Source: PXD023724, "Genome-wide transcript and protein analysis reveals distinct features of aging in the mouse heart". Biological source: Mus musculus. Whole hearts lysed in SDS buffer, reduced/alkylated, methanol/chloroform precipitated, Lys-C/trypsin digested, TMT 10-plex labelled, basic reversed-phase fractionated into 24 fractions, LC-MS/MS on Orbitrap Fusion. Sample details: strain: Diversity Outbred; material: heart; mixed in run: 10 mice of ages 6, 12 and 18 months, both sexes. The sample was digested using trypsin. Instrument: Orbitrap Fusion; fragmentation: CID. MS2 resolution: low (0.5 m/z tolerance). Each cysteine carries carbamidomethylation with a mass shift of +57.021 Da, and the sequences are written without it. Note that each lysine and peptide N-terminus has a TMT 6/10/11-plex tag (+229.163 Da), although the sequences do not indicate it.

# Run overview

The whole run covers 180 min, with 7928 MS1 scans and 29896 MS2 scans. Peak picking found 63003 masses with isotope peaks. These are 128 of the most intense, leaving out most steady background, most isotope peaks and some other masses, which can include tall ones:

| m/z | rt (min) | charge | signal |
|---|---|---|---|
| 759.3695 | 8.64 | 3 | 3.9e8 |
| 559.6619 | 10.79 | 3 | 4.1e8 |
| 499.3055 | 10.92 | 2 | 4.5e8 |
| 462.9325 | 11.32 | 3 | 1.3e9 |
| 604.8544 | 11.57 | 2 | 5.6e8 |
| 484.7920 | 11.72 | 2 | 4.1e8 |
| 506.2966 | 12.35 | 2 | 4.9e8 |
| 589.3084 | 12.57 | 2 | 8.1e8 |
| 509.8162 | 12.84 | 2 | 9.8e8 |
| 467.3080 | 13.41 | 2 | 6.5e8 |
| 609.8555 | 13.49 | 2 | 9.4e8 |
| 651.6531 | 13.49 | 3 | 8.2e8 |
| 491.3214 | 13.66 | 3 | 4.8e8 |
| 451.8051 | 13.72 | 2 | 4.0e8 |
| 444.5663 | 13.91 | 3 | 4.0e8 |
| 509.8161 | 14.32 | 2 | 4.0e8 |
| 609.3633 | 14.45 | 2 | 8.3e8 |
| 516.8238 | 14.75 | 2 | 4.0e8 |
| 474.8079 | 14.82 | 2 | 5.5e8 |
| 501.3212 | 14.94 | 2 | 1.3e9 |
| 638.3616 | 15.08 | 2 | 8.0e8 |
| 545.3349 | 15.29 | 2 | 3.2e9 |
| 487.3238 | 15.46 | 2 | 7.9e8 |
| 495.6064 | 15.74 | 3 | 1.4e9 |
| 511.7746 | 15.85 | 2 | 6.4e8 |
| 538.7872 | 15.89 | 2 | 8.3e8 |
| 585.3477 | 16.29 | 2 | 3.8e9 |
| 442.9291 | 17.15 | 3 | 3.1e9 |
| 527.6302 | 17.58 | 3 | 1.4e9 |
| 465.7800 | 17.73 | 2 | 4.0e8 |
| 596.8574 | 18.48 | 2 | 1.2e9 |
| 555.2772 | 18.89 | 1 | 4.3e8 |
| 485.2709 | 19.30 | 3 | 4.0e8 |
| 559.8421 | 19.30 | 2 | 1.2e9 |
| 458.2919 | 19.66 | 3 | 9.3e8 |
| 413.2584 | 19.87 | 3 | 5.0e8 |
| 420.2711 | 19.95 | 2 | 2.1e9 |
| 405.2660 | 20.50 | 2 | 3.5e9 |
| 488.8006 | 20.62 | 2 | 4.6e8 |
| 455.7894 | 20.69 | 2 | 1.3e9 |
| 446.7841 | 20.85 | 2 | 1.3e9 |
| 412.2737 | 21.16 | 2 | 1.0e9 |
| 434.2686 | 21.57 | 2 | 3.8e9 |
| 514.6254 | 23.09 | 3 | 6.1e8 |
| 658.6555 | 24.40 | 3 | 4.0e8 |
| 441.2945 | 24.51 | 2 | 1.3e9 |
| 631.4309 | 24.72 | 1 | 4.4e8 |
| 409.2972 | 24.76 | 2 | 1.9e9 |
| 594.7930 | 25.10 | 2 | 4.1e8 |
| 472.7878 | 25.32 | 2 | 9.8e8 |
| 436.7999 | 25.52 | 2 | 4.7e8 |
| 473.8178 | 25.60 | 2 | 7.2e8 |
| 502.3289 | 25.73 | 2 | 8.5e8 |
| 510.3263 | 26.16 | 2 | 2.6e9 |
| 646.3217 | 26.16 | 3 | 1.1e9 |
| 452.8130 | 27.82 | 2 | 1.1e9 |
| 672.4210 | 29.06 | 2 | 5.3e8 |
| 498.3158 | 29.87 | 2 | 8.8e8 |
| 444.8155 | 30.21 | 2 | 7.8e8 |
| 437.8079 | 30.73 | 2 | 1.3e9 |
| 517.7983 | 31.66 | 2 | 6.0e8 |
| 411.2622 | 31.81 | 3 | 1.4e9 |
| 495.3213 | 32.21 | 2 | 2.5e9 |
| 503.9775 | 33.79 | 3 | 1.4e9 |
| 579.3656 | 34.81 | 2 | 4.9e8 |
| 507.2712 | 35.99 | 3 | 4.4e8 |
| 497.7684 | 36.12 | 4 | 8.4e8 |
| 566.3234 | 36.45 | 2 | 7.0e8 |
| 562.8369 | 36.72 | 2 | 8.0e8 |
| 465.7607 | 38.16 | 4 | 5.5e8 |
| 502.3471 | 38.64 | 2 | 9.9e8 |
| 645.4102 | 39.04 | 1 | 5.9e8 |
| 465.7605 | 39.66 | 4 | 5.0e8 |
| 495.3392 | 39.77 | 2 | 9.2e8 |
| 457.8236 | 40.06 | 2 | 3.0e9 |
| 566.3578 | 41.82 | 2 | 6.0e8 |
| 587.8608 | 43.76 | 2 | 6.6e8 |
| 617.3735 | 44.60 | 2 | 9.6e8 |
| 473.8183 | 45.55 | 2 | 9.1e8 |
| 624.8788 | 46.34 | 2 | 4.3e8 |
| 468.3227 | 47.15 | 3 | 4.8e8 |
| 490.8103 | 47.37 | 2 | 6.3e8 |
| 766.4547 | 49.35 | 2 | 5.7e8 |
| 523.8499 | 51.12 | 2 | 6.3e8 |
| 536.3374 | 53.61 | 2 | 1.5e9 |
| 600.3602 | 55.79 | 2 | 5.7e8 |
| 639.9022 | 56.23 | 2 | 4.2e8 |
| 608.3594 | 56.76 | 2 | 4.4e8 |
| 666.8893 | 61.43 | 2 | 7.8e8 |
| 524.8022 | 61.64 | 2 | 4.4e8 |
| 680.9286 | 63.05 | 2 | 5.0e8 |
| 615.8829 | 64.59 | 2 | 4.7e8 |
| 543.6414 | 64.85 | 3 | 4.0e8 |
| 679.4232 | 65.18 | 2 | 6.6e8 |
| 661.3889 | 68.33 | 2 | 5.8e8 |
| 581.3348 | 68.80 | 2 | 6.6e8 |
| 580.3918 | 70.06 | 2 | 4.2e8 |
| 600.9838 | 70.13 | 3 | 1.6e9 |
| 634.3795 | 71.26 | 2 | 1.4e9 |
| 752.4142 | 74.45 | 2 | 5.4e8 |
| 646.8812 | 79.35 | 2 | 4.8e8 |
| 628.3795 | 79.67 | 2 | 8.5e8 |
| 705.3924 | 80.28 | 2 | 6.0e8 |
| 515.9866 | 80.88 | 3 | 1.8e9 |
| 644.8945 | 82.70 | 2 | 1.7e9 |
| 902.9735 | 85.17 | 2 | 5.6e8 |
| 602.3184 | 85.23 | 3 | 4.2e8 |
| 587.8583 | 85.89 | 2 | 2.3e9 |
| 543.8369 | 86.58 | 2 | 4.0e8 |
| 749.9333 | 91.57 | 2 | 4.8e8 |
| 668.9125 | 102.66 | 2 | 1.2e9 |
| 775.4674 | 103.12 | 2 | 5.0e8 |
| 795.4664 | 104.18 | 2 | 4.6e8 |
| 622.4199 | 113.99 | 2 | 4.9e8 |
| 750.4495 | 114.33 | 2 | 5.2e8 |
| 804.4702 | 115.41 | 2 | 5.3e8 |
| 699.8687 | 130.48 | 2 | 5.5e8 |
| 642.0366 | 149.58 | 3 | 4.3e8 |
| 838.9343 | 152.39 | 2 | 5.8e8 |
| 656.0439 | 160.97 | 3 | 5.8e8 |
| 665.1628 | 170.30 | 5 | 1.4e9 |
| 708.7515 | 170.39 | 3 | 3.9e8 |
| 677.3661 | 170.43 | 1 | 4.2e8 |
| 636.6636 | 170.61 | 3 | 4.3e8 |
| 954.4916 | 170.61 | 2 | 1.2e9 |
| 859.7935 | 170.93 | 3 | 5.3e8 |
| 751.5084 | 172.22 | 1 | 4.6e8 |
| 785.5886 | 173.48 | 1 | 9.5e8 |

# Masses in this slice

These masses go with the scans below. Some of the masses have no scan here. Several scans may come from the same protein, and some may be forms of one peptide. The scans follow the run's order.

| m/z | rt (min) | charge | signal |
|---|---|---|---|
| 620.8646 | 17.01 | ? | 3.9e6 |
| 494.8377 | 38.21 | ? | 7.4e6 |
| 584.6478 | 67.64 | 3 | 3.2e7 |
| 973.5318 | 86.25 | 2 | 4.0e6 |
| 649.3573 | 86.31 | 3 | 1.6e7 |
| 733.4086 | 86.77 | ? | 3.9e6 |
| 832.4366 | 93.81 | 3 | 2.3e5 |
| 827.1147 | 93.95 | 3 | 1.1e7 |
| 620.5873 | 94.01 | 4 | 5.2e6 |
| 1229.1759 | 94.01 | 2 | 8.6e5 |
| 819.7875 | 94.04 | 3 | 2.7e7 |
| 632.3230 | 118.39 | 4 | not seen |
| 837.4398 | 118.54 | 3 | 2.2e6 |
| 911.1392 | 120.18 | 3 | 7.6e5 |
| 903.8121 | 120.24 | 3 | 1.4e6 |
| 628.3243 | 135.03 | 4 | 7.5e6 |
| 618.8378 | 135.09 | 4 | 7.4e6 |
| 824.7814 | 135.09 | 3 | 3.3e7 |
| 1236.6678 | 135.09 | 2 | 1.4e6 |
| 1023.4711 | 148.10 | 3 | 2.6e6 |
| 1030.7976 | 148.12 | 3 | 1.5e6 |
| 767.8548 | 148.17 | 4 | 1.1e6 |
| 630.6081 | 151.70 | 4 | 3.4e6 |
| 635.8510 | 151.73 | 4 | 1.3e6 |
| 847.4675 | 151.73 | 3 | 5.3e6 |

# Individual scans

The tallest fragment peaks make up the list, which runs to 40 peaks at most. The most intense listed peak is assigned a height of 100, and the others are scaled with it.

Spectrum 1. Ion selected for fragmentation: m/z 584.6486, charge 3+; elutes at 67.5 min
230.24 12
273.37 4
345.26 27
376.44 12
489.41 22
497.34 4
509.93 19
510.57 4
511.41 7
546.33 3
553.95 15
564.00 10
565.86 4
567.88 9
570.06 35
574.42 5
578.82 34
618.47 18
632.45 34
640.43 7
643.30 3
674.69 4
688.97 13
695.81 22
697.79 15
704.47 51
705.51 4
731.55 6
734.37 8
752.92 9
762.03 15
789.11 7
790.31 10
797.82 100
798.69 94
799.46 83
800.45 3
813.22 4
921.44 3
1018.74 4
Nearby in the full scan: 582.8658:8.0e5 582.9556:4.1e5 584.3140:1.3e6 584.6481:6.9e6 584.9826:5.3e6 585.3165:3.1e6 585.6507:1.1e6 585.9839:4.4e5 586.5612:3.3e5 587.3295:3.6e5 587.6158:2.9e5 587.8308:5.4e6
Ions assigned: no assignments
Sequences that fit: no peptide assigned

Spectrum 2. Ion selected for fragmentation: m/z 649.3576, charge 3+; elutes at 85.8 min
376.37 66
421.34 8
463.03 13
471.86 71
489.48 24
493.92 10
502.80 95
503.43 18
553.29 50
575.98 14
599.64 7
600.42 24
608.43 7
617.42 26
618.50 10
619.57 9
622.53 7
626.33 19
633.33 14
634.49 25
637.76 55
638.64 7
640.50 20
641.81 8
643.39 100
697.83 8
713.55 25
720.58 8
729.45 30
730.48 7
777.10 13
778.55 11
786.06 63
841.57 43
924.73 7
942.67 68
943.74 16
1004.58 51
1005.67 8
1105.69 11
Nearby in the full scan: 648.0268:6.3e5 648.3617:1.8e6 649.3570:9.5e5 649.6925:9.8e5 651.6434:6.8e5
Ions assigned: y1 +K 376.37; y2 +I 489.48; y3 +E 618.50; y4 +C 778.55; y6 +PE 1004.58; y6++ 502.80; y7 +T 1105.69; y7++ 553.29; y8++ +Q 617.42; b4 600.42; b5 +L 713.55; b6 +Q 841.57; b6++ 421.34; b7 +T 942.67; b7++ 471.86; b11++ 729.45; b12++ +I 786.06; y6-H2O++ 493.92; y8-H2O++ 608.43; b7-H2O 924.73; b7-H2O++ 463.03; b9-H2O++ 575.98; b11-H2O++ 720.58; b12-H2O++ 777.10; parent-H2O+++ 643.39; b7 M+1 943.74; y6 M+1 1005.67
Sequences that fit:
- GEALLQTPECEIK: 0.99

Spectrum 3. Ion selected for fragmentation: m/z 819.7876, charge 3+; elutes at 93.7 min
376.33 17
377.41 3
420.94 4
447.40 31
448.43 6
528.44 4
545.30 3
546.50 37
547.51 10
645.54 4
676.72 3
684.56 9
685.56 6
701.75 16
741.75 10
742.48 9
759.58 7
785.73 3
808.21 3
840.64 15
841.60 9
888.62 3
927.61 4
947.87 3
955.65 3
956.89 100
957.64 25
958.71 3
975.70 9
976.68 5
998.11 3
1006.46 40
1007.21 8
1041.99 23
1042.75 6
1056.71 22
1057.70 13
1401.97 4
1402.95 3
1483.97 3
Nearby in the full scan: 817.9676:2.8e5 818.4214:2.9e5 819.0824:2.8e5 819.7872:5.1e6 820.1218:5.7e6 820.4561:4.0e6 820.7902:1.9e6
Ions assigned: y1 +K 376.33; y2 +A 447.40; y3 +V 546.50; y4 +V 645.54; y5 +N 759.58; y6 +E 888.62; y7 +S 975.70; y11 1401.97; y11++ 701.75; b5 684.56; b7 +GV 840.64; b7++ 420.94; b8 +S 927.61; b9 +E 1056.71; b14++ 785.73; b17++ +ENV 956.89; b18++ +V 1006.46; b19++ +A 1041.99; y3-H2O 528.44; b12-H2O++ 676.72; y1 M+1 377.41; y2 M+1 448.43; y3 M+1 547.51; b7 M+1 841.60; y7 M+1 976.68; b9 M+1 1057.70; y11 M+1 1402.95
Sequences that fit:
- AVNAVGVSEPSEISENVVAK: 0.99

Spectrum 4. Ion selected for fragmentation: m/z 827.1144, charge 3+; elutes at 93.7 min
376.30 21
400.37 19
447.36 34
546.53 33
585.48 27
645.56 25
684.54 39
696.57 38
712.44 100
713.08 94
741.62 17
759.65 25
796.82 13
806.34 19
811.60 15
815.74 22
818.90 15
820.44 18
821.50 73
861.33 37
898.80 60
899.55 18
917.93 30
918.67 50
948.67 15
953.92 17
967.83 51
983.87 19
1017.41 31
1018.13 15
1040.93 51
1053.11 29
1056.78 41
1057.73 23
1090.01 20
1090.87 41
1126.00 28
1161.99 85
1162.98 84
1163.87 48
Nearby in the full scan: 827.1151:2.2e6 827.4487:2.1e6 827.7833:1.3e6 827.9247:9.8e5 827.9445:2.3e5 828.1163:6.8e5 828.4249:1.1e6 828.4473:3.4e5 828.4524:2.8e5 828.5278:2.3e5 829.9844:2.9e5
Against scan 3, this peptide measures about 21.98 Da heavier. The peaks in common include that scan's b5, b9, y1, y2, y3, y4 and y5. Moved by the same mass, divided by the ion's charge: that scan's b14++ to 796.82, b17++ to 967.83, b18++ to 1017.41, y11++ to 712.44.
Ions assigned: y1 +K 376.30; y2 +A 447.36; y3 +V 546.53; y4 +V 645.56; y5 +N 759.65; y11++ 712.44; y13++ +SE 820.44; y15++ +GV 898.80; y17++ +AV 983.87; y18++ +N 1040.93; y19++ +V 1090.01; b2 +AV 400.37; b4 +NA 585.48; b5 +V 684.54; b9 1056.78; b12++ +PSE(na) 696.57; b14++ +IS 796.82; b15++ +E 861.33; b16++ +N 917.93; b17++ +V 967.83; b18++ +V 1017.41; y13-H2O++ 811.60; b6 or y5-H2O 741.62; parent-H2O+++ 821.50; b9 M+1 1057.73
Sequences that fit:
- AVNAVGVSEPSEISENVVAK plus a sodium ion in place of a proton (+21.982 Da), site not determined: 0.90

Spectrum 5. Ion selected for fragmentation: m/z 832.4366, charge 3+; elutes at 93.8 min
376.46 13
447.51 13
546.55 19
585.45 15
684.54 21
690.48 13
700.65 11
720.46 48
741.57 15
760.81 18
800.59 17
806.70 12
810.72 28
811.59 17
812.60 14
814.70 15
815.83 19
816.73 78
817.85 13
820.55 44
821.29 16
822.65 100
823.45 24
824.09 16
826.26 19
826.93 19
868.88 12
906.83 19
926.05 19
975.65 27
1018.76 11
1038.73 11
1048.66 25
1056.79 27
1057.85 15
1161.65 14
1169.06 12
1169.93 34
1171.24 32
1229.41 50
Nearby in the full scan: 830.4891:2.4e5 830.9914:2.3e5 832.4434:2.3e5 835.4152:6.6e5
Ions assigned: y1 +K 376.46; y2 +A 447.51; y3 +V 546.55; y11++ 720.46; y15++ 906.83; y18++ +NAV 1048.66; b4 585.45; b5 +V 684.54; b6 +G 741.57; b9 +VSE 1056.79; b16++ 926.05; b17++ +V 975.65; b7-H2O 822.65; b9-H2O 1038.73; parent-H2O+++ 826.93; b9 M+1 1057.85
Sequences that fit:
- AVNAVGVSEPSEISENVVAK and a calcium ion in place of two protons (+37.947 Da), position not fixed by the fragments: 0.40

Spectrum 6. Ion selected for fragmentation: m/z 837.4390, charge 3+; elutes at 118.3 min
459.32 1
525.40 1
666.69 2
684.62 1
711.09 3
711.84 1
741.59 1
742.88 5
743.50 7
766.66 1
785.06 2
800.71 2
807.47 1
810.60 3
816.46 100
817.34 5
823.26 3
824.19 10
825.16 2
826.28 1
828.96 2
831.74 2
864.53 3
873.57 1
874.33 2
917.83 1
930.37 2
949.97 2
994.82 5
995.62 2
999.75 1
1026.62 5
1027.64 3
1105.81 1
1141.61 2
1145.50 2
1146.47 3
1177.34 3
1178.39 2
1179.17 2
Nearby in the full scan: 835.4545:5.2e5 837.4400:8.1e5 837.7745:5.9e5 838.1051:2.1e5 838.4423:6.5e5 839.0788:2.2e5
Ions assigned: no assignments
Sequences that fit: none found

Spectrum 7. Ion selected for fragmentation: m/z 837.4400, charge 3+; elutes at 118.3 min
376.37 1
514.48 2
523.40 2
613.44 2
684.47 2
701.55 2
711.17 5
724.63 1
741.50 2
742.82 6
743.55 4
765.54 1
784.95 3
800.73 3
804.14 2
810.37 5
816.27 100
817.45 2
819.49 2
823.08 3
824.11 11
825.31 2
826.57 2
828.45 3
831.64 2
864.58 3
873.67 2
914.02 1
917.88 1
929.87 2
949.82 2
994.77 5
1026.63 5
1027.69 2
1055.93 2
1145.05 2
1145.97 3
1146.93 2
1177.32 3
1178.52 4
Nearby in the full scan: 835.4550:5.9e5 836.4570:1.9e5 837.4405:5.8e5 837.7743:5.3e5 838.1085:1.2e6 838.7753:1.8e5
Ions assigned: no assignments
Sequences that fit: none found

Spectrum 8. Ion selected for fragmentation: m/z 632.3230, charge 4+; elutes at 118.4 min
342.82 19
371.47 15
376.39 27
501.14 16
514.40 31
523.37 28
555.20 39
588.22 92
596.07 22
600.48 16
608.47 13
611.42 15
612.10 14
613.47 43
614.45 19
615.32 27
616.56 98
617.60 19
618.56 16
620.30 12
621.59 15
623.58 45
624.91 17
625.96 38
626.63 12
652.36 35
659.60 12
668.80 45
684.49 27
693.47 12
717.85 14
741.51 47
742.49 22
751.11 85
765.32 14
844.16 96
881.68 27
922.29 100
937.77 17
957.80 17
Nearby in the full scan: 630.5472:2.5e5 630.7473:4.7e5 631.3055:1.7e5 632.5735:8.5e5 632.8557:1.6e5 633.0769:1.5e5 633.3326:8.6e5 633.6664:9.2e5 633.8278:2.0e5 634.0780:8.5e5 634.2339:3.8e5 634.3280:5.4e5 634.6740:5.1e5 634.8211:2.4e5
Ions assigned: y1 +K 376.39; y2 +M(ox) 523.37; y3 +E 652.36; y11++ 751.11; y13++ +GE 844.16; y15++ +GV 922.29; y16++ +A 957.80; b3 +AVN 514.40; b4 +V 613.47; b5 +A 684.49; b6 +G 741.51; b16++ 881.68; y10-H2O++ 693.47; b4 M+1 614.45; b6 M+1 742.49
Sequences that fit:
- AVNVAGVGEPGEVTDVIEM(ox)K plus a calcium ion in place of two protons (+37.947 Da), site not determined: 0.90

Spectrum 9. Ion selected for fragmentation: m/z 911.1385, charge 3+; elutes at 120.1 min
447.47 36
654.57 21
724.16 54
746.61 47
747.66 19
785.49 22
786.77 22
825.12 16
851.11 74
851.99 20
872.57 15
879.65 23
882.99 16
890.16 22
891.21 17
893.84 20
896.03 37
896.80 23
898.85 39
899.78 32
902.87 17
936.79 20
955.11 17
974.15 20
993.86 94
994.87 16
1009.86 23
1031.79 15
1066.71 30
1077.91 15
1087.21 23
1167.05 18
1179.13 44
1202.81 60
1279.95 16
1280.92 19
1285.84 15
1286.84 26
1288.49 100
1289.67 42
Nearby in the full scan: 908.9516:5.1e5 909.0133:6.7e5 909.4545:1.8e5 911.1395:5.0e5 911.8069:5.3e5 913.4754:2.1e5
Ions assigned: no assignments
Sequences that fit: no reliable match

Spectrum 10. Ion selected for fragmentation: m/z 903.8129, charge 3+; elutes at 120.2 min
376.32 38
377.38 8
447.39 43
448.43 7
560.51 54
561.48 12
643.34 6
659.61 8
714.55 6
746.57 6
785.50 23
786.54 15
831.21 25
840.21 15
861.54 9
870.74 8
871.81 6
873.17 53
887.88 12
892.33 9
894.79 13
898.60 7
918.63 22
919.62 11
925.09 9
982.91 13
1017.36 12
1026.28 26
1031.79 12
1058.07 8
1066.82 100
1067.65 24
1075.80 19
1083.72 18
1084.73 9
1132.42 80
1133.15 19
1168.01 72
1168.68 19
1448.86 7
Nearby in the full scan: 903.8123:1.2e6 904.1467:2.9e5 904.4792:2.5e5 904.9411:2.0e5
Ions assigned: y1 +K 376.32; y2 +A 447.39; y3 +L 560.51; y4 +V 659.61; y5 +S 746.57; y6 +D 861.54; y7 +G 918.63; y8 +I 1031.79; b5 714.55; b6 +A 785.50; b7 +I 898.60; b9 +GQ 1083.72; b11++ +SD 643.34; b12 +Y 1448.86; b14++ +TE 840.21; b16++ +IG 925.09; b17++ +D 982.91; b18++ +S 1026.28; b19++ +V 1075.80; b20++ +L 1132.42; b21++ +A 1168.01; b14-H2O++ 831.21; b18-H2O++ 1017.36; b19-H2O++ 1066.82; y1 M+1 377.38; y2 M+1 448.43; y3 M+1 561.48; b6 M+1 786.54; y7 M+1 919.62; b9 M+1 1084.73
Sequences that fit:
- VAAENAIGQSDYTEIGDSVLAK: 0.99

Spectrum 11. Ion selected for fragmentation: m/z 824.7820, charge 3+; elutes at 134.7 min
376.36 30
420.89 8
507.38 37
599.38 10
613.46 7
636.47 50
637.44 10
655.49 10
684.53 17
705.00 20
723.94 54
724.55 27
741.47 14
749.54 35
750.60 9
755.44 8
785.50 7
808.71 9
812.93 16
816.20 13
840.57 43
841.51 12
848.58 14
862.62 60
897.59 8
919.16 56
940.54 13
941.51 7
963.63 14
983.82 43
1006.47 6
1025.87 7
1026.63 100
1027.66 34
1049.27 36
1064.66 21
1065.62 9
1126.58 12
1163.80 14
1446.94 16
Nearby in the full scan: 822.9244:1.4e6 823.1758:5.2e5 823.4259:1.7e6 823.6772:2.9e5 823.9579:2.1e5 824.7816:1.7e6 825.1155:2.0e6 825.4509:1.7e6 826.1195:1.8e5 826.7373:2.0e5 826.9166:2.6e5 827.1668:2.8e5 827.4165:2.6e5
Compared with scan 8, the neutral mass is about 53.94 Da lighter. The peaks in common include that scan's b4, b5, b6 and y1. Moved by the same mass, divided by the ion's charge: that scan's y11++ to 723.94.
Ions assigned: y1 +K 376.36; y2 +M 507.38; y3 +E 636.47; y4 +I 749.54; y5 +V 848.58; y6 +D 963.63; y7 +T 1064.66; y8 +V 1163.80; y11 +PGE 1446.94; y11++ 723.94; b4 613.46; b5 +A 684.53; b6 +G 741.47; b7 +V 840.57; b7++ 420.89; b8 +G 897.59; b9 +E 1026.63; b12++ +PGE 655.49; b13++ +V 705.00; b14++ +T 755.44; b15++ +D 812.93; b16++ +V 862.62; b17++ +I 919.16; b18++ +E 983.82; b19++ +M 1049.27; y3 M+1 637.44; y4 M+1 750.60; b7 M+1 841.51; b9 M+1 1027.66; y7 M+1 1065.62
Sequences that fit:
- AVNVAGVGEPGEVTDVIEMK: 0.99

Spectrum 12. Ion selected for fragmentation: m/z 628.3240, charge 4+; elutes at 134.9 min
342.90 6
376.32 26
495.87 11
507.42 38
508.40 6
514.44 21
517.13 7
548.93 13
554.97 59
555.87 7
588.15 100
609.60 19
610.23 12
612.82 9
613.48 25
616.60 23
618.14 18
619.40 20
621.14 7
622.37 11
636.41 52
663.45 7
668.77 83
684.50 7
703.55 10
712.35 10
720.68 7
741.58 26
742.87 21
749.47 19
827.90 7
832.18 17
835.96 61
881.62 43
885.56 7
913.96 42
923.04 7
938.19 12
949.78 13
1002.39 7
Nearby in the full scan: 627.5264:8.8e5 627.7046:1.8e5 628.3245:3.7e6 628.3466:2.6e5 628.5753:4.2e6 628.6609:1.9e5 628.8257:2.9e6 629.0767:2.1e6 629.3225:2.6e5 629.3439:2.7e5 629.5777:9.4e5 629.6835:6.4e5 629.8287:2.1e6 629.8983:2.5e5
Compared with scan 8, this peptide measures about 16.00 Da lighter. The peaks in common include scan 8's b3, b4, b5, b6, b16++ and y1. Moved by the same mass, divided by the ion's charge: scan 8's y2 to 507.42, y3 to 636.41, y11++ to 742.87, y13++ to 835.96, y15++ to 913.96.
Ions assigned: y1 +K 376.32; y2 +M 507.42; y3 +E 636.41; y4 +I 749.47; y11++ 742.87; y13++ +GE 835.96; y14++ +V 885.56; y15++ +G 913.96; y16++ +A 949.78; b3 +AVN 514.44; b4 +V 613.48; b5 +A 684.50; b5++ 342.90; b6 +G 741.58; b15++ 832.18; b16++ +V 881.62; b17++ +I 938.19; y3-NH3 619.40; y2 M+1 508.40
Sequences that fit:
- AVNVAGVGEPGEVTDVIEMK and a calcium ion in place of two protons (+37.947 Da), position not fixed by the fragments: 0.90

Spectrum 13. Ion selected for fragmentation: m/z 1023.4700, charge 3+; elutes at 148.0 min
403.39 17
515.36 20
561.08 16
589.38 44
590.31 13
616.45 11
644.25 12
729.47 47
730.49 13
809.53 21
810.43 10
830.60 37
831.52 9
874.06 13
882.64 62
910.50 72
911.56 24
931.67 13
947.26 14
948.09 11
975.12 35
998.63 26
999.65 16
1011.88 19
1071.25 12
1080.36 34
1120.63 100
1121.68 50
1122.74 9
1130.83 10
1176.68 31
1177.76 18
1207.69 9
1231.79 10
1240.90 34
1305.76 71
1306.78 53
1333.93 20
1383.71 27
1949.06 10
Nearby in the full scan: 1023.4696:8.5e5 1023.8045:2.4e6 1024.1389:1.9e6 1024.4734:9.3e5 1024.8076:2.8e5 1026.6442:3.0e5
Ions assigned: y3 +VER 403.39; y4 +W 589.38; y6 +GY 809.53; y7 +T 910.50; y9 +PI 1120.63; y9++ 561.08; y10 +S 1207.69; y16++ 882.64; y17++ +E 947.26; b3 +DAV 515.36; b4 +T 616.45; b5 +L 729.47; b6 +T 830.60; b8 +WC 1176.68; b9 +E 1305.76; b15++ 931.67; b16 +S 1949.06; b16++ 975.12; b18++ +PI 1080.36; b19++ +T 1130.83; b21++ +GY 1240.90; b22++ +W 1333.93; b7-H2O 998.63; b18-H2O++ 1071.25; b21-H2O++ 1231.79; y4 M+1 590.31; b5 M+1 730.49; y6 M+1 810.43; b6 M+1 831.52; y7 M+1 911.56; b7-H2O M+1 999.65; y9 M+1 1121.68; b8 M+1 1177.76; b9 M+1 1306.78
Sequences that fit:
- DAVTLTWCEPDDDGGSPITGYWVER: 0.99

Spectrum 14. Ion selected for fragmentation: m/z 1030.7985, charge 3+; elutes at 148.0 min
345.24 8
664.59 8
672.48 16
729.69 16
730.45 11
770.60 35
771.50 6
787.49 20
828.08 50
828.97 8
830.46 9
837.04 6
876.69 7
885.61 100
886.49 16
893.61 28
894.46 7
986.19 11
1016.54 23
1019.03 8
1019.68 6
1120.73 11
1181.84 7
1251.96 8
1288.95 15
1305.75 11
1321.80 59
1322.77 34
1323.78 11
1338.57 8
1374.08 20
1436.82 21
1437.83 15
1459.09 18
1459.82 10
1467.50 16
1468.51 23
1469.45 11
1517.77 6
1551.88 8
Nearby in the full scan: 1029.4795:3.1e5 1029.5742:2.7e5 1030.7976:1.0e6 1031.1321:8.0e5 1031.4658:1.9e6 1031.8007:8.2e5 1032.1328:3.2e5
Ions assigned: y9 1120.73; y12 +GGS 1321.80; y14++ +DD(na) 787.49; y20++ 1181.84; y22++ +TL 1288.95; y23++ +V 1338.57; y24++ +A 1374.08; b1 +D 345.24; b5 729.69; b6 +T 830.46; b7 +W 1016.54; b9 +CE 1305.75; b11 +PD 1517.77; b13++ +DD(na) 885.61; b16++ +GGS 986.19; b21++ 1251.96; b24++ +WVE 1459.09; b13-H2O++ 876.69; y16++ or y7-NH3 893.61; y12 M+1 1322.77
Sequences that fit:
- DAVTLTWCEPDDDGGSPITGYWVER, carrying a sodium ion in place of a proton (+21.982 Da) at an undetermined site: 0.40

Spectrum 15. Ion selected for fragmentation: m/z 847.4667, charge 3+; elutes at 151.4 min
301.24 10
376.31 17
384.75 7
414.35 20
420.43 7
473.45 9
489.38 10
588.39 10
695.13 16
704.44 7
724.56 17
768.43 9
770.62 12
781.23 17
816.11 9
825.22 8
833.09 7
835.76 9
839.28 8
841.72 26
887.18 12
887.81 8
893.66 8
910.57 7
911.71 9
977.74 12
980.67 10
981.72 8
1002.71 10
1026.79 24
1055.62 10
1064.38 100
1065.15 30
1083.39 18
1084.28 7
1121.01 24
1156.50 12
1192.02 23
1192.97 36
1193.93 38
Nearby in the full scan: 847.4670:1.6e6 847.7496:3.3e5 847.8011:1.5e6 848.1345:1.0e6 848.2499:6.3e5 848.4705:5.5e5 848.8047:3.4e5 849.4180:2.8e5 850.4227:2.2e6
Ions assigned: y1 +K 376.31; y2 +I 489.38; y3 +V 588.39; y6 +SSM 893.66; y7 +S 980.67; y13++ 816.11; y15++ +AA 887.18; y18++ +PQE 1064.38; y19++ +L 1121.01; b1 +A 301.24; b2 +L 414.35; b5 +PQE 768.43; b5++ 384.75; b6++ +A 420.43; b7 +A 910.57; b12++ 724.56; b13++ +I 781.23; b16++ +SSS 911.71; b18++ +MV 1026.79; b19++ +I 1083.39; parent-H2O+++ 841.72; y7 M+1 981.72
Sequences that fit:
- ALPQEAAIETTAISSSMVIK, carrying a sodium ion in place of a proton (+21.982 Da) at an undetermined site: 0.90

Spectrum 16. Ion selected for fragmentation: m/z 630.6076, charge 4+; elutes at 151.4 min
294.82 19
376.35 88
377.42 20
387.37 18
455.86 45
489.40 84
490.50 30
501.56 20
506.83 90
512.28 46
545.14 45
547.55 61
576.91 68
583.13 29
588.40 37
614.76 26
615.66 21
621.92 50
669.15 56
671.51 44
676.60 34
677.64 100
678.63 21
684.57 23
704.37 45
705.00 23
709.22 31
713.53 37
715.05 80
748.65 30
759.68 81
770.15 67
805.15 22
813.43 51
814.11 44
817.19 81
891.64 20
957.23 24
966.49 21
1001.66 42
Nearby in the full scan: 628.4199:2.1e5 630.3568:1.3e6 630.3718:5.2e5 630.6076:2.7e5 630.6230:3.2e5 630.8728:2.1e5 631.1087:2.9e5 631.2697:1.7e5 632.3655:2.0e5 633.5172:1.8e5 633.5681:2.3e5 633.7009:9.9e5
Ions assigned: y1 +K 376.35; y2 +I 489.40; y3 +V 588.40; y3++ 294.82; y8++ 547.55; y9++ +A 583.13; y12++ +ETT 748.65; y13++ +I 805.15; b12++ 713.53; b13++ +I 770.15; b14++ +S 813.43; b17++ +SSM 966.49; b16-H2O++ 891.64; b17-H2O++ 957.23; y1 M+1 377.42; y2 M+1 490.50
Sequences that fit:
- ALPQEAAIETTAISSSMVIK isolated at M+1: 0.90

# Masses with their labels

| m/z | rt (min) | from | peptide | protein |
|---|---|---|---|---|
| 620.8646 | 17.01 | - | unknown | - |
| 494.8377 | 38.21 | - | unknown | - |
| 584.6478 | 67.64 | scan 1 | unknown | - |
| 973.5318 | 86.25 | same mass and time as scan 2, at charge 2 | GEALLQTPECEIK | Ttn |
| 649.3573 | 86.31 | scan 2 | GEALLQTPECEIK | Ttn |
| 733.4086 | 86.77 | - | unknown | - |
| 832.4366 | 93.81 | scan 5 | AVNAVGVSEPSEISENVVAK with a calcium ion in place of two protons (+37.947 Da) (unlocalised) (only a guess) | Ttn, if the peptide is right |
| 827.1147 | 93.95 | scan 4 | AVNAVGVSEPSEISENVVAK with a sodium ion in place of a proton (+21.982 Da) (unlocalised) | Ttn |
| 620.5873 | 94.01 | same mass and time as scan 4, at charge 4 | AVNAVGVSEPSEISENVVAK with a sodium ion in place of a proton (+21.982 Da) (unlocalised) | Ttn |
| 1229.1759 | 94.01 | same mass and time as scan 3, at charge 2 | AVNAVGVSEPSEISENVVAK | Ttn |
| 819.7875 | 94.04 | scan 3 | AVNAVGVSEPSEISENVVAK | Ttn |
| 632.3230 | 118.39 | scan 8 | AVNVAGVGEPGEVTDVIEM(ox)K with a calcium ion in place of two protons (+37.947 Da); the site is not settled | Ttn |
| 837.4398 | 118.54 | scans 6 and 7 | unknown | - |
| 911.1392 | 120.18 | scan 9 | unknown | - |
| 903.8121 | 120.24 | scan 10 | VAAENAIGQSDYTEIGDSVLAK | Ttn |
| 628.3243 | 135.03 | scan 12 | AVNVAGVGEPGEVTDVIEMK and a calcium ion in place of two protons (+37.947 Da), position not fixed by the fragments | Ttn |
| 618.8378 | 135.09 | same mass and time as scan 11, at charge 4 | AVNVAGVGEPGEVTDVIEMK | Ttn |
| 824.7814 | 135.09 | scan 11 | AVNVAGVGEPGEVTDVIEMK | Ttn |
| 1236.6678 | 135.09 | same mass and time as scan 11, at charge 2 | AVNVAGVGEPGEVTDVIEMK | Ttn |
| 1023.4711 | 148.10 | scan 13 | DAVTLTWCEPDDDGGSPITGYWVER | Ttn |
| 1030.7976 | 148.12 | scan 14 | DAVTLTWCEPDDDGGSPITGYWVER + a sodium ion in place of a proton (+21.982 Da) (site open) (only a guess) | Ttn, if the peptide is right |
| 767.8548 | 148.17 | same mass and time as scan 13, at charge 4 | DAVTLTWCEPDDDGGSPITGYWVER | Ttn |
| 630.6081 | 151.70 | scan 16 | ALPQEAAIETTAISSSMVIK isolated at M+1 | Ttn |
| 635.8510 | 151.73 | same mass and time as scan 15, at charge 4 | ALPQEAAIETTAISSSMVIK + a sodium ion in place of a proton (+21.982 Da) (site open) | Ttn |
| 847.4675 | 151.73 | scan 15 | ALPQEAAIETTAISSSMVIK with a sodium ion in place of a proton (+21.982 Da) (unlocalised) | Ttn |

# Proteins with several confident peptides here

- Scans 2, 3, 4, 8, 10, 11, 12, 13, 15 and 16: 6 peptides of Titin (Ttn, A2ASS6). These scans cover residues 13932-13944, 15686-15710, 15946-15967, 16151-16170, 18286-18305 and 18353-18372 of its 35213 residues. Scans 5 and 14 may belong here too.